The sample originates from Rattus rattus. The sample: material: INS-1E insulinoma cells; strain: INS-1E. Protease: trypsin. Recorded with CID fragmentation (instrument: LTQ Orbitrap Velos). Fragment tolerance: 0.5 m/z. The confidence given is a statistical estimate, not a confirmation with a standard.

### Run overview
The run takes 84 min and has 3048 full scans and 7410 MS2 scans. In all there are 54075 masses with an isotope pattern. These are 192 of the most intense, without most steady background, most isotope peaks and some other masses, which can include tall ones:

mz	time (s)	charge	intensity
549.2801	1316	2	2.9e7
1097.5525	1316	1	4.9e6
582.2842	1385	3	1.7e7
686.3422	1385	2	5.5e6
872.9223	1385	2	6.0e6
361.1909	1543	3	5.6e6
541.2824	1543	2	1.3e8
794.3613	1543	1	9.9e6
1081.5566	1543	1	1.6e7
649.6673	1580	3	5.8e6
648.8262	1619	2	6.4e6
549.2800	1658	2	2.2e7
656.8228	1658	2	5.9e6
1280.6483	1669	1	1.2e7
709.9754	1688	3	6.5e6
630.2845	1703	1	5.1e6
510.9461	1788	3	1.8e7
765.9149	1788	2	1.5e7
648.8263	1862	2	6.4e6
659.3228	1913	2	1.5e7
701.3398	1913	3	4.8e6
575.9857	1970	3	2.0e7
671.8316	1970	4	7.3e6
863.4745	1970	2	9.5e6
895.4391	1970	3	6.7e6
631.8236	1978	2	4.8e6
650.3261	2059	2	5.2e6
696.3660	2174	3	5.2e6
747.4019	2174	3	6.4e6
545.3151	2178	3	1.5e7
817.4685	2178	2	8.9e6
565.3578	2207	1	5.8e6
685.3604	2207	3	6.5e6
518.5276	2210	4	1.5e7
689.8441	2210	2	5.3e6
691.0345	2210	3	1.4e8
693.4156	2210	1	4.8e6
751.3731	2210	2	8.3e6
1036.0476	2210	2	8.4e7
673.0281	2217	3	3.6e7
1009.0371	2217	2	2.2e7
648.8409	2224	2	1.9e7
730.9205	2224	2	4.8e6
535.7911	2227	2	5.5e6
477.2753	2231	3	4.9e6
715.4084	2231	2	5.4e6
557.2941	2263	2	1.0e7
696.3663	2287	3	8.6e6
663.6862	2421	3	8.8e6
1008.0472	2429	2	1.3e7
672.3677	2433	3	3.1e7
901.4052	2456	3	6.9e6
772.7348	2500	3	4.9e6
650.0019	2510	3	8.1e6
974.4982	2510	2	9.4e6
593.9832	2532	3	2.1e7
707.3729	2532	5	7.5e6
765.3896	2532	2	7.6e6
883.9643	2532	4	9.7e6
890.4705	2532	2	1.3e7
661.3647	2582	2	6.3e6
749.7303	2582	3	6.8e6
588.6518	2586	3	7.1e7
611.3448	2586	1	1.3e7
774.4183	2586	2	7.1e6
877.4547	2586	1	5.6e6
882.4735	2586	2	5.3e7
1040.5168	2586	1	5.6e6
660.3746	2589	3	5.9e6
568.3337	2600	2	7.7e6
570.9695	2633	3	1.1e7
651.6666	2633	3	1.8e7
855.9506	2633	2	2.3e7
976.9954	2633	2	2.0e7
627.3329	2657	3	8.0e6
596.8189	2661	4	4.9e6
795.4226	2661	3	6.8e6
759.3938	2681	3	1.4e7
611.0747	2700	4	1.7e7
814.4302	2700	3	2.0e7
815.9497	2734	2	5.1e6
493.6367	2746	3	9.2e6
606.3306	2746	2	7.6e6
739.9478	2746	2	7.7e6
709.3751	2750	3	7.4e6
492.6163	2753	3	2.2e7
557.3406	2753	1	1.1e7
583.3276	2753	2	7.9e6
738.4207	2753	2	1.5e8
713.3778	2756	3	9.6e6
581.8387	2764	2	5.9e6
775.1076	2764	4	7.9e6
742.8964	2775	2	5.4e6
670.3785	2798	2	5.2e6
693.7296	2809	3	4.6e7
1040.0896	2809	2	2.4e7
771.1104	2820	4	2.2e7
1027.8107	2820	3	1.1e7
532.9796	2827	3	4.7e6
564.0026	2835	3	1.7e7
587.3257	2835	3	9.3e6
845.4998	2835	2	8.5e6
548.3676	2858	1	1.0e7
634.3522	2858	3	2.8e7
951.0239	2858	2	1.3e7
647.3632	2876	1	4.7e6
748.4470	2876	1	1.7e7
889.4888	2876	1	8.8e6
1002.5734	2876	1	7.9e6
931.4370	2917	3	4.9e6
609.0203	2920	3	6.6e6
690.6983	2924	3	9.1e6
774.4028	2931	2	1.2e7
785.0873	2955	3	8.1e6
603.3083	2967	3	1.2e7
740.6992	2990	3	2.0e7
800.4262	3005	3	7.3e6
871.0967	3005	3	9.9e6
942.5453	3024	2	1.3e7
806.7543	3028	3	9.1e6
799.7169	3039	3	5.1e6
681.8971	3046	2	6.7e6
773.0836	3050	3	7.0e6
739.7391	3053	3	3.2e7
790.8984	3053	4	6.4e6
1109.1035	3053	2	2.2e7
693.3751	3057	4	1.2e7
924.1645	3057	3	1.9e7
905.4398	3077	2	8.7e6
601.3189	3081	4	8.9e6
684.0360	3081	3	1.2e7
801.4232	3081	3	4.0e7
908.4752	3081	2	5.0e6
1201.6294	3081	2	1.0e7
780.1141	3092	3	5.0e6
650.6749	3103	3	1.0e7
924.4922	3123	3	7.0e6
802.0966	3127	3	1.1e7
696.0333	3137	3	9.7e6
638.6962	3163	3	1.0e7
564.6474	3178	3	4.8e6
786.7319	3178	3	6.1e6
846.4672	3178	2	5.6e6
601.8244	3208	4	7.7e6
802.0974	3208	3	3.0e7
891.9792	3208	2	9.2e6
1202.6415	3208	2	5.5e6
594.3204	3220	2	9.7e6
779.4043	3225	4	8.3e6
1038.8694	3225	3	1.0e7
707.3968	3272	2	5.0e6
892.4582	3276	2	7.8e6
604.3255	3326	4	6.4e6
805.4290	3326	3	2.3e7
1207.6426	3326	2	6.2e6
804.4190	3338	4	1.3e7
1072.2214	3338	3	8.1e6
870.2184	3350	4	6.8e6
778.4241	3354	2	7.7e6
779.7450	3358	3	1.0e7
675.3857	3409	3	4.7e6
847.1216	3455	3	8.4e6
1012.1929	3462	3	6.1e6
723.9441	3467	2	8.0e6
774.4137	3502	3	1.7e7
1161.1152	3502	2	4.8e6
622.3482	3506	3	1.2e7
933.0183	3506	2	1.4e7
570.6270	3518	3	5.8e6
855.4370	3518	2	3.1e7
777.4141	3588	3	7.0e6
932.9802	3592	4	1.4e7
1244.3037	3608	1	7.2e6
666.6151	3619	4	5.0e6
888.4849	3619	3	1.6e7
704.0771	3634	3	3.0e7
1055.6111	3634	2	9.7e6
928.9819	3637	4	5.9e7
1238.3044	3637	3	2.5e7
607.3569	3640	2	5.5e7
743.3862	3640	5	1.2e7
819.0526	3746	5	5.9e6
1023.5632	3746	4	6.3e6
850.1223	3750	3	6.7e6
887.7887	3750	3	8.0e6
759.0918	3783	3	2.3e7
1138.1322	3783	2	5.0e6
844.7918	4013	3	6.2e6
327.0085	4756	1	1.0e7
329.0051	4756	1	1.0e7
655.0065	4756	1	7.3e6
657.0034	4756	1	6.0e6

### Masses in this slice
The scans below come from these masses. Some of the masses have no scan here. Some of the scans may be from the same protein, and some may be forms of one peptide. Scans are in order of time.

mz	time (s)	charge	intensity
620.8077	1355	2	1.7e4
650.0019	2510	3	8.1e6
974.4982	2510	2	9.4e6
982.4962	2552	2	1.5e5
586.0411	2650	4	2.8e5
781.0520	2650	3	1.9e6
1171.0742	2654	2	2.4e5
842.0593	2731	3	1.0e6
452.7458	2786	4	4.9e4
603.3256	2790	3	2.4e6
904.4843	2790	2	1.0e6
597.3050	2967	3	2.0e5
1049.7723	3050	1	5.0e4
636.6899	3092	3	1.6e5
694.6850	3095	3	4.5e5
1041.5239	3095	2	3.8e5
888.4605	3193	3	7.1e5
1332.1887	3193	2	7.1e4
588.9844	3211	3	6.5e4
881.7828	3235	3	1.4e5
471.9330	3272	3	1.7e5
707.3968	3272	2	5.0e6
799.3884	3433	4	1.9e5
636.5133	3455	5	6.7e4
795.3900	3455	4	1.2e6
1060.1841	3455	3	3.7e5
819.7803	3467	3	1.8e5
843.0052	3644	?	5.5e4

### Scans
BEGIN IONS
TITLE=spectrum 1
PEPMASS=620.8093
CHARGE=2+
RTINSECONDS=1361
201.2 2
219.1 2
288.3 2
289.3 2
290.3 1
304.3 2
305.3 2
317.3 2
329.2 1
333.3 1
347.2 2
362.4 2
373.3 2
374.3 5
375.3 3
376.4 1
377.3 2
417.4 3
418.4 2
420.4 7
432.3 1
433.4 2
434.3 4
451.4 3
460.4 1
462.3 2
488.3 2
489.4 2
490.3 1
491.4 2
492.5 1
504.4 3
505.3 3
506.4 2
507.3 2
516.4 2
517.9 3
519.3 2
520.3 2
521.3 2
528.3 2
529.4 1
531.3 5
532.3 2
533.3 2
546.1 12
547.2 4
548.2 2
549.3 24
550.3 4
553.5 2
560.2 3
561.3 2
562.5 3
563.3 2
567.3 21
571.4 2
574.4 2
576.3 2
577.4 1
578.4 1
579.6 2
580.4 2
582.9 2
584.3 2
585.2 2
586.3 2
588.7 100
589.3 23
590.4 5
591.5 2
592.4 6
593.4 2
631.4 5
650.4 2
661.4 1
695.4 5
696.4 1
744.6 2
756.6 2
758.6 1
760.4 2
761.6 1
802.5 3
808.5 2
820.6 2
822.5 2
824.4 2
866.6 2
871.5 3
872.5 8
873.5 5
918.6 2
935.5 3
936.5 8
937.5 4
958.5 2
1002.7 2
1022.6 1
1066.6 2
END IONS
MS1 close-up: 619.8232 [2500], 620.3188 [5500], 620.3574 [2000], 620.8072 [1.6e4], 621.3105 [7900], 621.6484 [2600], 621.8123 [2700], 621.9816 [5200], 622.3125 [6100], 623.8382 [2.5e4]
Candidates, best first:
* [+304.2054]-GAM[+15.9949]DELER (0.90)
Source protein: Mothers against decapentaplegic homolog 9 (Smad9, O54835, Rattus norvegicus)
Interpreted peaks: 417.4 = y3 | 546.1 = y4 | 433.4 = b2 | 580.4 = b3 | 695.4 = b4 | 562.5 = b3-H2O | 547.2 = y4+i | 696.4 = b4+i

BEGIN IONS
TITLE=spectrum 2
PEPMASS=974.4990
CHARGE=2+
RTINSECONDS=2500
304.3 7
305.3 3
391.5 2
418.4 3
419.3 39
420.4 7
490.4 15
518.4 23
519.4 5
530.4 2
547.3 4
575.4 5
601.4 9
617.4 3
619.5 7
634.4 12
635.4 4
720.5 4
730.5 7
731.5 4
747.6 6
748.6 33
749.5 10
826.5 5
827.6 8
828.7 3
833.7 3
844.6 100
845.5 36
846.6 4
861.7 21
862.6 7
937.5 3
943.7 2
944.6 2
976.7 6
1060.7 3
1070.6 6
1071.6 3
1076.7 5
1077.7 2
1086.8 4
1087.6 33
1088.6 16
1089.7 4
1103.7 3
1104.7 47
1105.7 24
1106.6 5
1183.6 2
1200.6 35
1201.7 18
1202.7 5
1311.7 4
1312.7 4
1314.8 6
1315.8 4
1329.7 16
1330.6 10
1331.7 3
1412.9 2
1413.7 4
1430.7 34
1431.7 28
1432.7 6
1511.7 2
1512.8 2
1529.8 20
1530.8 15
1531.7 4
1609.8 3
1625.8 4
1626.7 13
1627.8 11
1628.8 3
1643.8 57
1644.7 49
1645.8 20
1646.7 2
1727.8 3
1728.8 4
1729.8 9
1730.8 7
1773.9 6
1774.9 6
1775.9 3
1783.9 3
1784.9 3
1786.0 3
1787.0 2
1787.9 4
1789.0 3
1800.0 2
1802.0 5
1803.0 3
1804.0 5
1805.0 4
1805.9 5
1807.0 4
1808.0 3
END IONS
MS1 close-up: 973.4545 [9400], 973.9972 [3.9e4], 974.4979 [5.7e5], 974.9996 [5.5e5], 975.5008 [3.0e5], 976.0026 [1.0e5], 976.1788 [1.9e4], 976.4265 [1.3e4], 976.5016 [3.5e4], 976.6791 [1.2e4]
Candidates, best first:
* [+304.2054]-NVTELNEPLSNEER (0.99)
Source protein: 14-3-3 protein gamma (Ywhag, P61983, Rattus norvegicus)
Interpreted peaks: 304.3 = y2 | 547.3 = y4 | 634.4 = y5 | 844.6 = y7 | 1087.6 = y9 | 1200.6 = y10 | 1329.7 = y11 | 1430.7 = y12 | 1529.8 = y13 | 419.3 = b1 | 518.4 = b2 | 619.5 = b3 | 748.6 = b4 | 861.7 = b5 | 1104.7 = b7 | 1314.8 = b9 | 1773.9 = b13 | 530.4 = y4-NH3 | 617.4 = y5-NH3 | 826.5 = y7-H2O | 1070.6 = y9-NH3 | 1311.7 = y11-H2O | 1312.7 = y11-NH3 | 1413.7 = y12-NH3 | 1512.8 = y13-NH3 | 601.4 = b3-H2O | 730.5 = b4-H2O | 391.5 = a1 | 490.4 = a2 | 720.5 = a4 | 1076.7 = a7 | 420.4 = b1+i | 519.4 = b2+i | 635.4 = y5+i | 749.5 = b4+i | 845.5 = y7+i | 862.6 = b5+i | 1071.6 = y9-NH3+i | 1088.6 = y9+i | 1105.7 = b7+i | 1315.8 = b9+i | 1330.6 = y11+i | 1431.7 = y12+i | 1530.8 = y13+i | 1774.9 = b13+i

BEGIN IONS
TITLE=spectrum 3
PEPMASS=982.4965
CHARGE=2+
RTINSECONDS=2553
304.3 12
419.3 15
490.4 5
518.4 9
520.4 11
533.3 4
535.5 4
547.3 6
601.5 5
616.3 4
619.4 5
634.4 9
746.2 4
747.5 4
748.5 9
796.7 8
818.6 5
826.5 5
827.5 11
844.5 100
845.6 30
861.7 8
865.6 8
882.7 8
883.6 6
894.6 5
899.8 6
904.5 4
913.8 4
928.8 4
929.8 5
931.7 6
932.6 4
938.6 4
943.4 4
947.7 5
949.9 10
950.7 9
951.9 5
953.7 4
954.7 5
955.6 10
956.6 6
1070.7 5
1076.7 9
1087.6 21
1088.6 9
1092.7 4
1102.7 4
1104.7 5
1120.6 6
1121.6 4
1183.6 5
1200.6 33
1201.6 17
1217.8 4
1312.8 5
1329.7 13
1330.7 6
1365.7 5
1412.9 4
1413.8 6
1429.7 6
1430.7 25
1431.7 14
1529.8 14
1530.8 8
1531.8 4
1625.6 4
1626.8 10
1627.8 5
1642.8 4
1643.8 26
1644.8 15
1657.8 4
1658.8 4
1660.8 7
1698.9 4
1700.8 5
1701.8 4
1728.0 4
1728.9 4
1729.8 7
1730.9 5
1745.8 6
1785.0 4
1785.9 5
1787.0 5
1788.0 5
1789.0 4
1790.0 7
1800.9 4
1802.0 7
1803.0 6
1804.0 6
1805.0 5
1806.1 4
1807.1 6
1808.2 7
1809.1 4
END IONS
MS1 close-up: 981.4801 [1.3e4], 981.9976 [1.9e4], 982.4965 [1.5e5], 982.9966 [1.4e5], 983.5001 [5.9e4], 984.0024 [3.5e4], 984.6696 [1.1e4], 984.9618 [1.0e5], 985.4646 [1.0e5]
Candidates, best first: no peptide assigned

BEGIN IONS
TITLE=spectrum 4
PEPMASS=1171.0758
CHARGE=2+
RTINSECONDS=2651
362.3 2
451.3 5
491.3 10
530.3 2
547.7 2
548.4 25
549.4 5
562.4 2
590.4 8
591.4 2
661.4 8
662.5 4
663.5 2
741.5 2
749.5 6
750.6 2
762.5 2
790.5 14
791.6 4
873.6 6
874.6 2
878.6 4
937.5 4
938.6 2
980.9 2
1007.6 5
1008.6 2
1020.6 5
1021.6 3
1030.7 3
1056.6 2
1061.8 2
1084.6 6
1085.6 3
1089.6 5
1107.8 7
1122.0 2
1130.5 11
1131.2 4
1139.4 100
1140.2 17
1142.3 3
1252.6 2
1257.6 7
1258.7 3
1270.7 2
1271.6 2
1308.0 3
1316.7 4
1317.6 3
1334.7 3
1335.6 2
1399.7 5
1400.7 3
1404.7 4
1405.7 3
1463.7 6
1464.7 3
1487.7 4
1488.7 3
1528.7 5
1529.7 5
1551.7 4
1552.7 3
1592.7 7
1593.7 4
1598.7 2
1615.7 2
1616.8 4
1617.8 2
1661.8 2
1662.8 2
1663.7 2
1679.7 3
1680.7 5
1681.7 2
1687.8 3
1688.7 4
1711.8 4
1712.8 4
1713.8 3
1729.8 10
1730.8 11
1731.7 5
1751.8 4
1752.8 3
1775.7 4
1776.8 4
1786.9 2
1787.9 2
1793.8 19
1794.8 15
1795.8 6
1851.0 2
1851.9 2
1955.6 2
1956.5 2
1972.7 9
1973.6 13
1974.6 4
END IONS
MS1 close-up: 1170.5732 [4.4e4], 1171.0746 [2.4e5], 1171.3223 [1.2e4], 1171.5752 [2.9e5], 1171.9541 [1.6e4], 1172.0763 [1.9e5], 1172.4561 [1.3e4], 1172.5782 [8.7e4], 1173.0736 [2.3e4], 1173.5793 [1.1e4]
Candidates, best first:
* [+304.2054]-GEVAEM[+15.9949]FSYEESNPK[+304.2054] (0.99)
Source protein: Histocompatibility 13 (Predicted), isoform CRA_d (Hm13, A6KHP9, Rattus norvegicus)
Interpreted peaks: 451.3 = y1 | 548.4 = y2 | 662.5 = y3 | 749.5 = y4 | 878.6 = y5 | 1007.6 = y6 | 1257.6 = y8 | 1404.7 = y9 | 1551.7 = y10 | 1680.7 = y11 | 1751.8 = y12 | 1851.0 = y13 | 362.3 = b1 | 491.3 = b2 | 590.4 = b3 | 661.4 = b4 | 790.5 = b5 | 937.5 = b6 | 1084.6 = b7 | 1334.7 = b9 | 1463.7 = b10 | 1592.7 = b11 | 1679.7 = b12 | 1793.8 = b13 | 530.3 = y2-H2O | 1316.7 = b9-H2O | 1661.8 = b12-H2O | 1775.7 = b13-H2O | 562.4 = a3 | 762.5 = a5 | 549.4 = y2+i | 591.4 = b3+i | 750.6 = y4+i | 791.6 = b5+i | 938.6 = b6+i | 1008.6 = y6+i | 1085.6 = b7+i | 1258.7 = y8+i | 1317.6 = b9-H2O+i | 1335.6 = b9+i | 1405.7 = y9+i | 1464.7 = b10+i | 1552.7 = y10+i | 1593.7 = b11+i | 1681.7 = y11+i | 1752.8 = y12+i | 1794.8 = b13+i | 1851.9 = y13+i

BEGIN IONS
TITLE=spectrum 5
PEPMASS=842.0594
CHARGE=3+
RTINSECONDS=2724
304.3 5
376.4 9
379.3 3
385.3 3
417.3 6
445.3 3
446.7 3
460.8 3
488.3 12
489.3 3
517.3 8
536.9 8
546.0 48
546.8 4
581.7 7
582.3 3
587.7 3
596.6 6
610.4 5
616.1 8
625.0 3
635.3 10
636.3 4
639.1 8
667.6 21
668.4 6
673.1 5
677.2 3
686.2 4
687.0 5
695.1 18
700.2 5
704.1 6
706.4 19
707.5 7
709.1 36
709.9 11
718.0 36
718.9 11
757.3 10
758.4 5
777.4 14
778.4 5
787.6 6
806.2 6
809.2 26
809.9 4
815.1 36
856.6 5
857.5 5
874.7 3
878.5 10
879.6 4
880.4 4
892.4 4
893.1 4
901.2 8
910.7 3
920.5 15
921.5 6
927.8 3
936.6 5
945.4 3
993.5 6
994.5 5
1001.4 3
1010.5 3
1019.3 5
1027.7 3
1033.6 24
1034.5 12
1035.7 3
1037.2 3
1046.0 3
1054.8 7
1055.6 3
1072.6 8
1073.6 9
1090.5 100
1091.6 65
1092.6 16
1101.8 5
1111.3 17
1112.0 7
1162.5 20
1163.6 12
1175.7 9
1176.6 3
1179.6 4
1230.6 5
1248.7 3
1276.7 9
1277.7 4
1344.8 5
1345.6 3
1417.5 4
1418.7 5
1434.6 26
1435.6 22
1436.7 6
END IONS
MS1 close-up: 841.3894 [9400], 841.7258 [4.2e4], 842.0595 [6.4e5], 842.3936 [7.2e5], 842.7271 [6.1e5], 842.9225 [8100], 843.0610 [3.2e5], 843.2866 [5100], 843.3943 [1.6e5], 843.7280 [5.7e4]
Candidates, best first:
* [+304.2054]-ASM[+31.9898]MYLENGTPDTAAM[+15.9949]ALER (0.45)
* [+304.2054]-ASMM[+31.9898]YLENGTPDTAAM[+15.9949]ALER (0.40)
Positional isomers that this scan does not fully resolve.
Source protein: Gamma-soluble NSF attachment protein (Napg, A6IXL2, Rattus norvegicus)
Interpreted peaks (first sequence): 304.3 = y2 | 417.3 = y3 | 488.3 = y4 | 635.3 = y5 | 706.4 = y6 | 777.4 = y7 | 878.5 = y8 | 993.5 = y9 | 1090.5 = y10 | 546.0 = y10^2 | 625.0 = y12^2 | 376.4 = b1 | 757.3 = b4 | 920.5 = b5 | 1033.6 = b6 | 517.3 = b6^2 | 1162.5 = b7 | 1276.7 = b8 | 1434.6 = b10 | 718.0 = b10^2 | 945.4 = b15^2 | 1111.3 = b18^2 | 1175.7 = b19^2 | 536.9 = y10-H2O^2 | 1230.6 = y12-H2O | 445.3 = b2-H2O | 709.1 = b10-H2O^2 | 815.1 = b12-H2O^2 | 489.3 = y4+i | 636.3 = y5+i | 707.5 = y6+i | 758.4 = b4+i | 778.4 = y7+i | 879.6 = y8+i | 921.5 = b5+i | 1034.5 = b6+i | 1091.6 = y10+i | 1163.6 = b7+i | 1277.7 = b8+i | 1435.6 = b10+i

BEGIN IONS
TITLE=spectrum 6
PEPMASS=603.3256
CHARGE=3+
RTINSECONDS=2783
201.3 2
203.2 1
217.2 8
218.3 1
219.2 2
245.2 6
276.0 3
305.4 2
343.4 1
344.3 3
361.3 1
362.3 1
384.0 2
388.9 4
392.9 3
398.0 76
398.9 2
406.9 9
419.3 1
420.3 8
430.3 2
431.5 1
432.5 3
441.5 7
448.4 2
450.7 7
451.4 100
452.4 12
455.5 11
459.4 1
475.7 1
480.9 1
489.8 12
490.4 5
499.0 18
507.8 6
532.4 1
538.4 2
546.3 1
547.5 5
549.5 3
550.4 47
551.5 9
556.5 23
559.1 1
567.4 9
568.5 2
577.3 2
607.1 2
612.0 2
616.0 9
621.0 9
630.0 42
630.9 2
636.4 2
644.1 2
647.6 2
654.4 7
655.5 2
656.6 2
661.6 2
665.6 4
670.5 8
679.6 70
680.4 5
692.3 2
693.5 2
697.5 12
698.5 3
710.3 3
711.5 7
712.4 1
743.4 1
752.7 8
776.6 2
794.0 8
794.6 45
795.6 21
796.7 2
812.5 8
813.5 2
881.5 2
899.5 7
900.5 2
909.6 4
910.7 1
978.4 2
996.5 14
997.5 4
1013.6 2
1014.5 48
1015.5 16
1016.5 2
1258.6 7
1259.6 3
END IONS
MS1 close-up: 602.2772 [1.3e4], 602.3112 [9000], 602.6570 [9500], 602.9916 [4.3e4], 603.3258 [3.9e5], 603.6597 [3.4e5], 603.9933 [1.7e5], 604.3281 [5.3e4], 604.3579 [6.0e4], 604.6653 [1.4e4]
Candidates, best first:
* [+304.2054]-DFSGTSDPFVK[+304.2054] (0.99)
Source protein: Synaptotagmin-7 (Syt7, Q62747, Rattus norvegicus)
Interpreted peaks: 451.4 = y1 | 550.4 = y2 | 276.0 = y2^2 | 697.5 = y3 | 794.6 = y4 | 909.6 = y5 | 455.5 = y5^2 | 420.3 = b1 | 567.4 = b2 | 654.4 = b3 | 711.5 = b4 | 812.5 = b5 | 406.9 = b5^2 | 899.5 = b6 | 1014.5 = b7 | 507.8 = b7^2 | 556.5 = b8^2 | 1258.6 = b9 | 630.0 = b9^2 | 679.6 = b10^2 | 489.8 = y6-H2O^2 | 881.5 = b6-H2O | 441.5 = b6-H2O^2 | 547.5 = b8-H2O^2 | 621.0 = b9-H2O^2 | 670.5 = b10-H2O^2 | 398.0 = y4^2 or b5-H2O^2 | 499.0 = y6^2 or b7-H2O^2 | 996.5 = b7-H2O or y6 | 452.4 = y1+i | 551.5 = y2+i | 568.5 = b2+i | 655.5 = b3+i | 698.5 = y3+i | 712.4 = b4+i | 795.6 = y4+i | 813.5 = b5+i | 900.5 = b6+i | 910.7 = y5+i | 1015.5 = b7+i | 1259.6 = b9+i

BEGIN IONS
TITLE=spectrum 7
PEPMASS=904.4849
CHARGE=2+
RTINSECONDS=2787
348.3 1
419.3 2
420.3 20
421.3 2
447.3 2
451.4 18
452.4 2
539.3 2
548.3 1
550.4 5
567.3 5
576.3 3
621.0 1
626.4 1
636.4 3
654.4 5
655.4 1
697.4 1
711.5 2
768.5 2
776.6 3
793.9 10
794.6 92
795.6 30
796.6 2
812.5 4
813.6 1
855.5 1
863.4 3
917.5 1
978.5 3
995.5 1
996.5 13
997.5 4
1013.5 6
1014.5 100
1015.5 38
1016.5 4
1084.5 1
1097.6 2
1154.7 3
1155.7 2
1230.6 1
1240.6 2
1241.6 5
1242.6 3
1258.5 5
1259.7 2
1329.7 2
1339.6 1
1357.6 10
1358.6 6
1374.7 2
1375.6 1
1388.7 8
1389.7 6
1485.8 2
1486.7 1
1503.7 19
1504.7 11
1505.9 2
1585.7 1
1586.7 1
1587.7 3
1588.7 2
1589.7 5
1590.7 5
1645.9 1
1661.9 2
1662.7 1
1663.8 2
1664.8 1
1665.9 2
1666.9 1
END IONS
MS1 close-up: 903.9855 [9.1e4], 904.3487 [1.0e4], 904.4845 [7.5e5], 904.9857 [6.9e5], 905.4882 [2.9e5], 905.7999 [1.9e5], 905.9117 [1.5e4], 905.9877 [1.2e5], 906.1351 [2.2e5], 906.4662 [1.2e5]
The same neutral mass as scan 6, in a different charge state and at about the same time. The peaks in common include that scan's b4, b5, b7, b9, y1, y2, y3 and y4.
Candidates, best first:
* [+304.2054]-DFSGTSDPFVK[+304.2054] (0.99)
Source protein: Synaptotagmin-7 (Syt7, Q62747, Rattus norvegicus)
Interpreted peaks: 451.4 = y1 | 550.4 = y2 | 697.4 = y3 | 794.6 = y4 | 996.5 = y6 | 1154.7 = y8 | 1241.6 = y9 | 1388.7 = y10 | 420.3 = b1 | 567.3 = b2 | 654.4 = b3 | 711.5 = b4 | 812.5 = b5 | 1014.5 = b7 | 1258.5 = b9 | 1357.6 = b10 | 776.6 = y4-H2O | 978.5 = y6-H2O | 636.4 = b3-H2O | 539.3 = a2 | 421.3 = b1+i | 452.4 = y1+i | 655.4 = b3+i | 795.6 = y4+i | 813.6 = b5+i | 997.5 = y6+i | 1015.5 = b7+i | 1155.7 = y8+i | 1242.6 = y9+i | 1259.7 = b9+i | 1358.6 = b10+i | 1389.7 = y10+i

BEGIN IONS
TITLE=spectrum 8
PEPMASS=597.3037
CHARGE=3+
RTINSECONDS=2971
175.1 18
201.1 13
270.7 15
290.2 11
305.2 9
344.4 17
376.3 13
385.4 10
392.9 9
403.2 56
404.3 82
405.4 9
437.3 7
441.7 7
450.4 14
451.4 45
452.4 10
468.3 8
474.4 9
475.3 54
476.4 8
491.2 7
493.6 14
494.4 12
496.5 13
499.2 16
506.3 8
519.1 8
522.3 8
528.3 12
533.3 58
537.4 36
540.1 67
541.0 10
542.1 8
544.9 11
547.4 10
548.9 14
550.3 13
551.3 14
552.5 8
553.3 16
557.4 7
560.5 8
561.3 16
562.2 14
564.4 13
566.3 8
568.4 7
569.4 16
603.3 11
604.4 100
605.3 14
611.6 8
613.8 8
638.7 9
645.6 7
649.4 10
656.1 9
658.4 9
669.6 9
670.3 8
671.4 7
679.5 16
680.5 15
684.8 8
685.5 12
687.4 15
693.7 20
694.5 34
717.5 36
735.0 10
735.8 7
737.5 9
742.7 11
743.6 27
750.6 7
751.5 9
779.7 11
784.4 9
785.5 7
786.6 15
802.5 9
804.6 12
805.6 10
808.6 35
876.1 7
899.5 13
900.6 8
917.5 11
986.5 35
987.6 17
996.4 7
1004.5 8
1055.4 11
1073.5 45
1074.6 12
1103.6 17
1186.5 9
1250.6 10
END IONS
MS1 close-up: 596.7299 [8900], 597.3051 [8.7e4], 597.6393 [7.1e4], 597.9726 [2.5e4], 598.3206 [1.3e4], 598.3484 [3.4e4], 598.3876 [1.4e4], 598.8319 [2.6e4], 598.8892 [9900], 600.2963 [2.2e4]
Candidates, best first: no reliable match

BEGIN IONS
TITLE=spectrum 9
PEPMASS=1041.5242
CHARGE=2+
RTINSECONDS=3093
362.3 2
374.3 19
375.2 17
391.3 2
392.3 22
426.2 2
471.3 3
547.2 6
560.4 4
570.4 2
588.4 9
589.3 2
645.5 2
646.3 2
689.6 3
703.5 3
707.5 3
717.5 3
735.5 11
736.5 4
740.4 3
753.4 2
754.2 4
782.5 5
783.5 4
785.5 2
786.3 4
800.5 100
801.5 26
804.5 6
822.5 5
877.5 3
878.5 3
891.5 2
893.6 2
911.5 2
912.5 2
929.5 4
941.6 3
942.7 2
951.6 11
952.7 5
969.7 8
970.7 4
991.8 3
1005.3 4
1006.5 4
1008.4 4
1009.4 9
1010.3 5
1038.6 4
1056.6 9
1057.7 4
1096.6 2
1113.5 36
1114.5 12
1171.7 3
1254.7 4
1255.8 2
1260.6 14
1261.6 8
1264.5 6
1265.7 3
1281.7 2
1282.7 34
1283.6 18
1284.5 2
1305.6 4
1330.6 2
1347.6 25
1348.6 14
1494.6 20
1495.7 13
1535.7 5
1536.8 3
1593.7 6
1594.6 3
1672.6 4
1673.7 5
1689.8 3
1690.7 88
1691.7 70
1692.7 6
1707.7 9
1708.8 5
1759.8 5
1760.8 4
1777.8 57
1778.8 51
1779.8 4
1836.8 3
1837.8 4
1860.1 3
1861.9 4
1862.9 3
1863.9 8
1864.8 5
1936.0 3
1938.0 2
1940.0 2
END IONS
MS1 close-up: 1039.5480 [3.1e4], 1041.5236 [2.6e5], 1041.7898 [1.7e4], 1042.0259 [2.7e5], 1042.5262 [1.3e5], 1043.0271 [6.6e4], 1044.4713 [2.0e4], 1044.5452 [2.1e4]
Candidates, best first:
* [+304.2054]-SPVFSFSPEPGVGDEAR (0.99)
Source protein: Serine/threonine-protein kinase BRSK1 (Brsk1, B2DD29, Rattus norvegicus)
Interpreted peaks: 547.2 = y5 | 703.5 = y7 | 800.5 = y8 | 929.5 = y9 | 1113.5 = y11 | 1260.6 = y12 | 1347.6 = y13 | 1494.6 = y14 | 1593.7 = y15 | 1690.7 = y16 | 392.3 = b1 | 588.4 = b3 | 735.5 = b4 | 822.5 = b5 | 969.7 = b6 | 1056.6 = b7 | 1282.7 = b9 | 1535.7 = b12 | 1707.7 = b14 | 1836.8 = b15 | 782.5 = y8-H2O | 911.5 = y9-H2O | 912.5 = y9-NH3 | 1008.4 = y10-H2O | 1009.4 = y10-NH3 | 1330.6 = y13-NH3 | 1673.7 = y16-NH3 | 471.3 = b2-H2O | 570.4 = b3-H2O | 717.5 = b4-H2O | 804.5 = b5-H2O | 951.6 = b6-H2O | 1038.6 = b7-H2O | 1264.5 = b9-H2O | 1689.8 = b14-H2O | 560.4 = a3 | 707.5 = a4 | 941.6 = a6 | 1254.7 = a9 | 589.3 = b3+i | 736.5 = b4+i | 801.5 = y8+i | 952.7 = b6-H2O+i | 970.7 = b6+i | 1010.3 = y10-NH3+i | 1057.7 = b7+i | 1114.5 = y11+i | 1261.6 = y12+i | 1265.7 = b9-H2O+i | 1283.6 = b9+i | 1348.6 = y13+i | 1495.7 = y14+i | 1536.8 = b12+i | 1594.6 = y15+i | 1691.7 = y16+i | 1708.8 = b14+i | 1837.8 = b15+i

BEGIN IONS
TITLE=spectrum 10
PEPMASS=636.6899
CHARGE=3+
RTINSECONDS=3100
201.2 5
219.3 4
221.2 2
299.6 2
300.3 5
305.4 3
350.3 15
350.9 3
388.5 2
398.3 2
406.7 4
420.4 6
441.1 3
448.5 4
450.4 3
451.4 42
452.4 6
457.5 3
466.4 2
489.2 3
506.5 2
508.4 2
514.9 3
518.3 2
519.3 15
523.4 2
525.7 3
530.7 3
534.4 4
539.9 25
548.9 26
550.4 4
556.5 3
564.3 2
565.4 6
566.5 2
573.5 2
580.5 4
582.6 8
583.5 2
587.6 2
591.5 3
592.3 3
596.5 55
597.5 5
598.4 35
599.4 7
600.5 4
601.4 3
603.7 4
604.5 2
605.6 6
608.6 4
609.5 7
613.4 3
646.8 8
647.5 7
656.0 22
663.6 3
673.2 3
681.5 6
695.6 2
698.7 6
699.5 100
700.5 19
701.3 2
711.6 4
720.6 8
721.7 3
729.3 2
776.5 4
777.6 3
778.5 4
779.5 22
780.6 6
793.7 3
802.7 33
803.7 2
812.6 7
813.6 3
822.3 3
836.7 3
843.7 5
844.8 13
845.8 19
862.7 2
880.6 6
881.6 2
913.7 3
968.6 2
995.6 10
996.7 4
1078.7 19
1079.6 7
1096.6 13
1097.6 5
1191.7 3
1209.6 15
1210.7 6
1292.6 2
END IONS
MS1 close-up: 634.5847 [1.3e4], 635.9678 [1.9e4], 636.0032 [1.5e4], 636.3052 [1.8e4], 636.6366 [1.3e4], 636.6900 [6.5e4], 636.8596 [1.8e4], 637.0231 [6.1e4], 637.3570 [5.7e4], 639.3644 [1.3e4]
Candidates, best first:
* [+304.2054]-DVLFTDTITM[+15.9949]K[+304.2054] (0.99)
Source protein: RPTOR independent companion of MTOR, complex 2 (Rictor, A0A8I5ZNG4, Rattus norvegicus)
Interpreted peaks: 451.4 = y1 | 598.4 = y2 | 699.5 = y3 | 350.3 = y3^2 | 812.6 = y4 | 913.7 = y5 | 514.9 = y6^2 | 565.4 = y7^2 | 695.6 = y9^2 | 420.4 = b1 | 519.3 = b2 | 779.5 = b4 | 880.6 = b5 | 995.6 = b6 | 1096.6 = b7 | 548.9 = b7^2 | 1209.6 = b8 | 656.0 = b9^2 | 681.5 = y3-H2O | 1078.7 = b7-H2O | 539.9 = b7-H2O^2 | 596.5 = b8-H2O^2 | 720.6 = b10-H2O^2 | 452.4 = y1+i | 599.4 = y2+i | 700.5 = y3+i | 780.6 = b4+i | 813.6 = y4+i | 881.6 = b5+i | 996.7 = b6+i | 1079.6 = b7-H2O+i | 1097.6 = b7+i | 1210.7 = b8+i

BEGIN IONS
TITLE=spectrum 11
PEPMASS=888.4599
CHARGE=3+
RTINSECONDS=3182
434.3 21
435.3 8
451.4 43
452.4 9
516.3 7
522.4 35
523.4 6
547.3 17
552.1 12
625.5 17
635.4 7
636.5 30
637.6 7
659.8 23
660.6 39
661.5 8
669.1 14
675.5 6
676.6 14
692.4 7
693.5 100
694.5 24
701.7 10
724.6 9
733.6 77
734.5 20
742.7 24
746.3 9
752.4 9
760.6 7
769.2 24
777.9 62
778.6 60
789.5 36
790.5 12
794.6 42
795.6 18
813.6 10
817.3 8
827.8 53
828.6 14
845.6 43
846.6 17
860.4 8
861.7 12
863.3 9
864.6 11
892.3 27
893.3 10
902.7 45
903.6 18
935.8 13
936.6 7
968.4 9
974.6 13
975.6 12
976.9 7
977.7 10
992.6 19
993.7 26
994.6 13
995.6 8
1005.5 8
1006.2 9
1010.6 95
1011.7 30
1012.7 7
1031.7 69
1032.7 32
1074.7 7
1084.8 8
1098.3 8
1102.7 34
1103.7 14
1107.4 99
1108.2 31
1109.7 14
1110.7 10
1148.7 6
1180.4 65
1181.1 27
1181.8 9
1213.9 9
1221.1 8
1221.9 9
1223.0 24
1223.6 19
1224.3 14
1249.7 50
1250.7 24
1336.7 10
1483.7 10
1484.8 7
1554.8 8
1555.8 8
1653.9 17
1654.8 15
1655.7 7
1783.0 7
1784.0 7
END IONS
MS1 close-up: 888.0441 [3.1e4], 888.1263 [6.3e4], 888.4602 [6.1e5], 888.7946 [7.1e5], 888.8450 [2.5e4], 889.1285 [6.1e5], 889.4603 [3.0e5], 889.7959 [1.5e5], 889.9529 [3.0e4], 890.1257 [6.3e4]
Candidates, best first:
* [+304.2054]-ELLELEAM[+15.9949]SM[+15.9949]AVESTGNAK[+304.2054] (0.99)
Source protein: Major vault protein (Mvp, Q62667, Rattus norvegicus)
Interpreted peaks: 451.4 = y1 | 522.4 = y2 | 636.5 = y3 | 693.5 = y4 | 794.6 = y5 | 1010.6 = y7 | 1109.7 = y8 | 817.3 = y13^2 | 434.3 = b1 | 547.3 = b2 | 660.6 = b3 | 789.5 = b4 | 902.7 = b5 | 1031.7 = b6 | 1102.7 = b7 | 1249.7 = b8 | 1336.7 = b9 | 669.1 = b9^2 | 1483.7 = b10 | 742.7 = b10^2 | 1554.8 = b11 | 777.9 = b11^2 | 1653.9 = b12 | 827.8 = b12^2 | 1783.0 = b13 | 892.3 = b13^2 | 935.8 = b14^2 | 1107.4 = b18^2 | 675.5 = y4-H2O | 864.6 = y6-NH3 | 992.6 = y7-H2O | 733.6 = b10-H2O^2 | 769.2 = b11-H2O^2 | 1005.5 = b16-H2O^2 | 1098.3 = b18-H2O^2 | 1074.7 = a7 | 993.7 = y16-H2O^2 or y7-NH3 | 435.3 = b1+i | 452.4 = y1+i | 523.4 = y2+i | 637.6 = y3+i | 661.5 = b3+i | 694.5 = y4+i | 790.5 = b4+i | 795.6 = y5+i | 903.6 = b5+i | 1011.7 = y7+i | 1032.7 = b6+i | 1103.7 = b7+i | 1110.7 = y8+i | 1250.7 = b8+i | 1484.8 = b10+i | 1555.8 = b11+i | 1654.8 = b12+i | 1784.0 = b13+i

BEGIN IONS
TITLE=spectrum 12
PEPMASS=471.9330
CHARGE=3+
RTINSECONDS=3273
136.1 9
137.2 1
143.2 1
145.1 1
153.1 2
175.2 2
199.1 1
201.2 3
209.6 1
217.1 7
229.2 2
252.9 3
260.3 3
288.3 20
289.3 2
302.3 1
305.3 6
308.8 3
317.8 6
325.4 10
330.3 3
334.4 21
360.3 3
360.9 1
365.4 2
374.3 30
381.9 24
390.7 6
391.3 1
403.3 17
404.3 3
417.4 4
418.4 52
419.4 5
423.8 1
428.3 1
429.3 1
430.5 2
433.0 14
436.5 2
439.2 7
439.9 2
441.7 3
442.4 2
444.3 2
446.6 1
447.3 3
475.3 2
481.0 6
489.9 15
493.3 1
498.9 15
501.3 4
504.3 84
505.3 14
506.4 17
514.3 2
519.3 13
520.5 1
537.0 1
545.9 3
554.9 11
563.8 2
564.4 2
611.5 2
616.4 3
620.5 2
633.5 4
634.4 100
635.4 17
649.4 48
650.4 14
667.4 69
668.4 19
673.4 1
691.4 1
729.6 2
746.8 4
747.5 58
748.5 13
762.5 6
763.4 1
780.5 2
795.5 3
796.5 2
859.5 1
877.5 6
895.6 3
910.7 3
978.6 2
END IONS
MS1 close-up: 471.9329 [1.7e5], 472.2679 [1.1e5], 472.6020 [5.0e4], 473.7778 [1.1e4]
Candidates, best first:
* [+304.2054]-ITDLYTDLR (0.99)
Source protein: Spectrin beta chain (Sptbn1, A6JQC5, Rattus norvegicus)
Interpreted peaks: 288.3 = y2 | 403.3 = y3 | 504.3 = y4 | 252.9 = y4^2 | 667.4 = y5 | 334.4 = y5^2 | 780.5 = y6 | 390.7 = y6^2 | 895.6 = y7 | 498.9 = y8^2 | 418.4 = b1 | 519.3 = b2 | 634.4 = b3 | 747.5 = b4 | 374.3 = b4^2 | 910.7 = b5 | 506.4 = b6^2 | 325.4 = y5-H2O^2 | 762.5 = y6-H2O | 381.9 = y6-H2O^2 | 877.5 = y7-H2O | 489.9 = y8-H2O^2 | 501.3 = b2-H2O | 616.4 = b3-H2O | 554.9 = b7-H2O^2 | 136.1 = imm. Y | 404.3 = y3+i | 419.4 = b1+i | 505.3 = y4+i | 520.5 = b2+i | 635.4 = b3+i | 668.4 = y5+i | 748.5 = b4+i | 763.4 = y6-H2O+i

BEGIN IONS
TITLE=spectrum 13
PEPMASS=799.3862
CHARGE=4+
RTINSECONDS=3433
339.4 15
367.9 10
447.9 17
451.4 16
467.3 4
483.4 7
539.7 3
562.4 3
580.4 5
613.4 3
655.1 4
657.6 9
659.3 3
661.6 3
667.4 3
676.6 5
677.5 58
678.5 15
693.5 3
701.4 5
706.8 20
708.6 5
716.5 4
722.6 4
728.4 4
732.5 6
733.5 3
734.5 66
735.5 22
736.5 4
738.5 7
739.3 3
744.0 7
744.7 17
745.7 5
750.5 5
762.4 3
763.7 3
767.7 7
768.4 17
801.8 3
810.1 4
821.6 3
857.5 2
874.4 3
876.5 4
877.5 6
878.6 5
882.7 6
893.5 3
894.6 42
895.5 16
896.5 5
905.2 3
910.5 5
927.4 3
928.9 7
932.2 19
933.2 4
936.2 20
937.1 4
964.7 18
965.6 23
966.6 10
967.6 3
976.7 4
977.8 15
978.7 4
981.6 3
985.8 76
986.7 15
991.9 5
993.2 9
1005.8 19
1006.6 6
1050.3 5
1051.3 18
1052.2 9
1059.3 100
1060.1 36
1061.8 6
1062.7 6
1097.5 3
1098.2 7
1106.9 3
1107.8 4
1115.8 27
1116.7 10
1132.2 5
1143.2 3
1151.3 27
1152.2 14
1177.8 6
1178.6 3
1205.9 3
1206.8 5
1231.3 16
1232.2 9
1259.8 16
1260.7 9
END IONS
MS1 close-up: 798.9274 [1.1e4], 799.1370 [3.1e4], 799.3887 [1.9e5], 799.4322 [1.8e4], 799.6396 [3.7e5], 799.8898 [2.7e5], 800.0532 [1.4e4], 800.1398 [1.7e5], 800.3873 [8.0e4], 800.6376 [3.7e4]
Candidates, best first:
* [+304.2054]-QVTC[+57.0215]LH[+15.9949]DFFGDDDVFIAC[+57.0215]GPEK[+304.2054] (0.55)
* none of these (0.45)
Source protein: Neuronal migration protein doublecortin (Dcx, Q9ESI7, Rattus norvegicus), if the peptide is right
Interpreted peaks: 451.4 = y1 | 580.4 = y2 | 677.5 = y3 | 339.4 = y3^2 | 734.5 = y4 | 367.9 = y4^2 | 894.6 = y5 | 447.9 = y5^2 | 965.6 = y6 | 936.2 = b13^2 | 985.8 = b14^2 | 1059.3 = b15^2 | 1115.8 = b16^2 | 1151.3 = b17^2 | 1231.3 = b18^2 | 1259.8 = b19^2 | 562.4 = y2-H2O | 716.5 = y4-H2O | 876.5 = y5-H2O | 877.5 = y5-NH3 | 678.5 = y3+i | 735.5 = y4+i | 895.5 = y5+i | 966.6 = y6+i

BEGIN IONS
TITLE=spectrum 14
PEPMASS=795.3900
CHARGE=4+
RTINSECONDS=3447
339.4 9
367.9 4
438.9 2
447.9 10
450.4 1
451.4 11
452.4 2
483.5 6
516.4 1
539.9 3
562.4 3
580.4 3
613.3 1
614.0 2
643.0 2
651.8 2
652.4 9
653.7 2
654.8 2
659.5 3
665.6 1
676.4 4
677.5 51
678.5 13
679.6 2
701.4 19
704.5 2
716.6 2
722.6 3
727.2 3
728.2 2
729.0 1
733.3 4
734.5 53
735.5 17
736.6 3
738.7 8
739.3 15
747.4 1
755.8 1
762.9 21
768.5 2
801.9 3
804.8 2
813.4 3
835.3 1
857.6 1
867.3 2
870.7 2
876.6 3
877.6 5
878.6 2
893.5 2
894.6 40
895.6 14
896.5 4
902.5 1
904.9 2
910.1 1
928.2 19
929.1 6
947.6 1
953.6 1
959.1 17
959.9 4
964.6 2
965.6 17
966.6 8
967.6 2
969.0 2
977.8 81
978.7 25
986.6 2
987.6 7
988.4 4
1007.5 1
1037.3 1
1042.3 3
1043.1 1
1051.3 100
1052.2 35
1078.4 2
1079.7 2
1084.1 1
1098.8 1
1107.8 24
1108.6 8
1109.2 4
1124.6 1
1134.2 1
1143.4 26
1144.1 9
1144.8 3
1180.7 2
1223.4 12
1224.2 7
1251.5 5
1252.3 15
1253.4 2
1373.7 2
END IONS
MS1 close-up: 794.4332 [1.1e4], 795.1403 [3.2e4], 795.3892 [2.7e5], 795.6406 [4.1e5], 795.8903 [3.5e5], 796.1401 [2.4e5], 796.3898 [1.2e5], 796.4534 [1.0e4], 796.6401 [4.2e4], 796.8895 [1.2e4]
Candidates, best first:
* [+304.2054]-QVTC[+57.0215]LHDFFGDDDVFIAC[+57.0215]GPEK[+304.2054] (0.99)
Source protein: Neuronal migration protein doublecortin (Dcx, Q9ESI7, Rattus norvegicus)
Interpreted peaks: 451.4 = y1 | 580.4 = y2 | 677.5 = y3 | 339.4 = y3^2 | 734.5 = y4 | 367.9 = y4^2 | 894.6 = y5 | 447.9 = y5^2 | 965.6 = y6 | 483.5 = y6^2 | 539.9 = y7^2 | 1373.7 = y21^2 | 870.7 = b12^2 | 928.2 = b13^2 | 977.8 = b14^2 | 1051.3 = b15^2 | 1107.8 = b16^2 | 1143.4 = b17^2 | 1223.4 = b18^2 | 562.4 = y2-H2O | 659.5 = y3-H2O | 716.6 = y4-H2O | 876.6 = y5-H2O | 452.4 = y1+i | 678.5 = y3+i | 735.5 = y4+i | 895.6 = y5+i | 966.6 = y6+i

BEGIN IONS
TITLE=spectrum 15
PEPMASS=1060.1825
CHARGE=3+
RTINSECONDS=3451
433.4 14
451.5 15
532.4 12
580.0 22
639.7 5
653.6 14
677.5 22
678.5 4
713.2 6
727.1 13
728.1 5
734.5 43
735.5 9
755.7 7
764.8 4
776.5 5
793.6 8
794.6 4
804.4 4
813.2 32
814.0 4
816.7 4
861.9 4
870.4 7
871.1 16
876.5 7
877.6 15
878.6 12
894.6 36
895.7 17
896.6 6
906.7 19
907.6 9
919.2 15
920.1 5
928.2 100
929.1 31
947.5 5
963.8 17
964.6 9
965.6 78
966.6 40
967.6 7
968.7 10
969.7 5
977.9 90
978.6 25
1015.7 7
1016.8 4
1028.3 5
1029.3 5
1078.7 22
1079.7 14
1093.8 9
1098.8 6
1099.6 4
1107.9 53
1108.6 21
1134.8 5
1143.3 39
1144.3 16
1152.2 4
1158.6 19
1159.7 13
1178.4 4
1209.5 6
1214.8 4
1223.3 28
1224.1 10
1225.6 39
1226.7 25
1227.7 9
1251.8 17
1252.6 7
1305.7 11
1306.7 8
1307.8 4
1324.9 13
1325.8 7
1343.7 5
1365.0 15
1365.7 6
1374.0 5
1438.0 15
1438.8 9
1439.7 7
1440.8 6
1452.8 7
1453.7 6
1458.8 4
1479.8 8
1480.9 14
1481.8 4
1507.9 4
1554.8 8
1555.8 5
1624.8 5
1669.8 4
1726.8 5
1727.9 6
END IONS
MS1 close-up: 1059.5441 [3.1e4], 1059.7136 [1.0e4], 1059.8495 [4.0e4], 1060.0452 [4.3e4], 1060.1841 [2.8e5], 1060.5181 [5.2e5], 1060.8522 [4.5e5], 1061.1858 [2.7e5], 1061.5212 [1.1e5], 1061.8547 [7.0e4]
Same neutral mass as scan 14, at another charge and at about the same time. Shared peaks include scan 14's b16^2, b17^2, b18^2, y1, y3, y4, y5 and y6.
Candidates, best first:
* [+304.2054]-QVTC[+57.0215]LHDFFGDDDVFIAC[+57.0215]GPEK[+304.2054] (0.99)
Source protein: Neuronal migration protein doublecortin (Dcx, Q9ESI7, Rattus norvegicus)
Interpreted peaks: 451.5 = y1 | 677.5 = y3 | 734.5 = y4 | 894.6 = y5 | 965.6 = y6 | 1078.7 = y7 | 1225.6 = y8 | 1324.9 = y9 | 1554.8 = y11 | 1669.8 = y12 | 1726.8 = y13 | 532.4 = b2 | 793.6 = b4 | 906.7 = b5 | 1158.6 = b7 | 580.0 = b7^2 | 1305.7 = b8 | 653.6 = b8^2 | 1452.8 = b9 | 727.1 = b9^2 | 1624.8 = b11 | 813.2 = b11^2 | 870.4 = b12^2 | 928.2 = b13^2 | 977.9 = b14^2 | 1107.9 = b16^2 | 1143.3 = b17^2 | 1223.3 = b18^2 | 1251.8 = b19^2 | 876.5 = y5-H2O | 877.6 = y5-NH3 | 776.5 = b4-NH3 | 968.7 = b14-H2O^2 | 433.4 = b1 or y1-H2O | 1365.0 = b21^2 or y21-H2O^2 | 678.5 = y3+i | 735.5 = y4+i | 794.6 = b4+i | 895.7 = y5+i | 907.6 = b5+i | 966.6 = y6+i | 1079.7 = y7+i | 1159.7 = b7+i | 1226.7 = y8+i | 1306.7 = b8+i | 1325.8 = y9+i | 1453.7 = b9+i | 1555.8 = y11+i | 1727.9 = y13+i

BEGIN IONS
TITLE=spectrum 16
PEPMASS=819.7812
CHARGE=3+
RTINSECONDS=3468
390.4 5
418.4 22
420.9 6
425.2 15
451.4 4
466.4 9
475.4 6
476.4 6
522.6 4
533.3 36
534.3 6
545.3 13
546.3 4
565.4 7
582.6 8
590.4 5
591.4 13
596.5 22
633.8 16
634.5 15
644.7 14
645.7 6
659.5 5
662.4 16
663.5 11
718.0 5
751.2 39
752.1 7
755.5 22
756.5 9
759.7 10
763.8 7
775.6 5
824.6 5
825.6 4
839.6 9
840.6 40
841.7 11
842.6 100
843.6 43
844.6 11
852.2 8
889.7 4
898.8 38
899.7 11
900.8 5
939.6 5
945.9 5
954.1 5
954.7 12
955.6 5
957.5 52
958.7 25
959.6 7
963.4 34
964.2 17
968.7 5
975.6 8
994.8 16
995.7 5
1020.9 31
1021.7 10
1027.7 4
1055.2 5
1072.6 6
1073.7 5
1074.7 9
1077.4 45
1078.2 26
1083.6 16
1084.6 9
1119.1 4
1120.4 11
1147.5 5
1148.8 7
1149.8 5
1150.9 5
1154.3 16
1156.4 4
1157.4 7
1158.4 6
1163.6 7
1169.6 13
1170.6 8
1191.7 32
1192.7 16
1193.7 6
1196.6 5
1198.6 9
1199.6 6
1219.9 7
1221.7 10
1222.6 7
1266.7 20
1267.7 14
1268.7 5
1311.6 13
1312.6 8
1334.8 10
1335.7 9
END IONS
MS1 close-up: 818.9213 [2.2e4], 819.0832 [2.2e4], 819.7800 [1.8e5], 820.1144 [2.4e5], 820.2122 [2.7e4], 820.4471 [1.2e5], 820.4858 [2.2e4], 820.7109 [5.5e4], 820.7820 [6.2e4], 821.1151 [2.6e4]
Candidates, best first:
* [+304.2054]-IDELRLFPPDDSPLPVSSR (0.99)
Source protein: Serine and arginine rich splicing factor 11 (Srsf11, A0ABK0LAC0, Rattus norvegicus)
Interpreted peaks: 545.3 = y5 | 755.5 = y7 | 842.6 = y8 | 957.5 = y9 | 1072.6 = y10 | 1169.6 = y11 | 1266.7 = y12 | 633.8 = y12^2 | 898.8 = y16^2 | 963.4 = y17^2 | 1020.9 = y18^2 | 418.4 = b1 | 533.3 = b2 | 662.4 = b3 | 775.6 = b4 | 466.4 = b5^2 | 1191.7 = b7 | 596.5 = b7^2 | 751.2 = b10^2 | 852.2 = b12^2 | 1055.2 = b16^2 | 824.6 = y8-H2O | 1027.7 = b6-NH3 | 390.4 = a1 | 634.5 = a3 | 534.3 = b2+i | 546.3 = y5+i | 756.5 = y7+i | 843.6 = y8+i | 958.7 = y9+i | 1073.7 = y10+i | 1170.6 = y11+i | 1192.7 = b7+i | 1267.7 = y12+i

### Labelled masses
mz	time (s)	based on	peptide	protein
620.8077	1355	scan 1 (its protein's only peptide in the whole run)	[+304.2054]-GAM[+15.9949]DELER	Smad9 (rests on one peptide)
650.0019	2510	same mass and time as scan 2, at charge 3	[+304.2054]-NVTELNEPLSNEER	Ywhag
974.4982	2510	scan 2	[+304.2054]-NVTELNEPLSNEER	Ywhag
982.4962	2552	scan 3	unknown	-
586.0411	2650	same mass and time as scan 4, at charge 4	[+304.2054]-GEVAEM[+15.9949]FSYEESNPK[+304.2054]	Hm13
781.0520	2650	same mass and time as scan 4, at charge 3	[+304.2054]-GEVAEM[+15.9949]FSYEESNPK[+304.2054]	Hm13
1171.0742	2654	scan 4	[+304.2054]-GEVAEM[+15.9949]FSYEESNPK[+304.2054]	Hm13
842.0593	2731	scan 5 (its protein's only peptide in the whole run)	[+304.2054]-ASM[+31.9898]MYLENGTPDTAAM[+15.9949]ALER (site uncertain)	Napg (rests on one peptide)
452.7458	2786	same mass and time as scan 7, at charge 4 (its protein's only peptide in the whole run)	[+304.2054]-DFSGTSDPFVK[+304.2054]	Syt7 (rests on one peptide)
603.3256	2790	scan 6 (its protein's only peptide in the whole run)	[+304.2054]-DFSGTSDPFVK[+304.2054]	Syt7 (rests on one peptide)
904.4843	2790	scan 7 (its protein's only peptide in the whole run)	[+304.2054]-DFSGTSDPFVK[+304.2054]	Syt7 (rests on one peptide)
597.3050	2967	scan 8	unknown	-
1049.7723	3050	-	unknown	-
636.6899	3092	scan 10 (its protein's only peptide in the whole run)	[+304.2054]-DVLFTDTITM[+15.9949]K[+304.2054]	Rictor (rests on one peptide)
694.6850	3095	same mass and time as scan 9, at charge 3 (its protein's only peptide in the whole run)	[+304.2054]-SPVFSFSPEPGVGDEAR	Brsk1 (rests on one peptide)
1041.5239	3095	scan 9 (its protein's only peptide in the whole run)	[+304.2054]-SPVFSFSPEPGVGDEAR	Brsk1 (rests on one peptide)
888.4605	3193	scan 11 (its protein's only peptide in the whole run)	[+304.2054]-ELLELEAM[+15.9949]SM[+15.9949]AVESTGNAK[+304.2054]	Mvp (rests on one peptide)
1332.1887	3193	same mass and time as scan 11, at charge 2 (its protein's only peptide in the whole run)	[+304.2054]-ELLELEAM[+15.9949]SM[+15.9949]AVESTGNAK[+304.2054]	Mvp (rests on one peptide)
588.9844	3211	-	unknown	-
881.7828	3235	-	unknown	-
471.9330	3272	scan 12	[+304.2054]-ITDLYTDLR	Sptbn1
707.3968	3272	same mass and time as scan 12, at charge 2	[+304.2054]-ITDLYTDLR	Sptbn1
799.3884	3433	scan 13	[+304.2054]-QVTC[+57.0215]LH[+15.9949]DFFGDDDVFIAC[+57.0215]GPEK[+304.2054] (uncertain)	Dcx, if the peptide is right
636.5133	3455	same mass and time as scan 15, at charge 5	[+304.2054]-QVTC[+57.0215]LHDFFGDDDVFIAC[+57.0215]GPEK[+304.2054]	Dcx
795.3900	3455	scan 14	[+304.2054]-QVTC[+57.0215]LHDFFGDDDVFIAC[+57.0215]GPEK[+304.2054]	Dcx
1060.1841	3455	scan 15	[+304.2054]-QVTC[+57.0215]LHDFFGDDDVFIAC[+57.0215]GPEK[+304.2054]	Dcx
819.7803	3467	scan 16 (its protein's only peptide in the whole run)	[+304.2054]-IDELRLFPPDDSPLPVSSR	Srsf11 (rests on one peptide)
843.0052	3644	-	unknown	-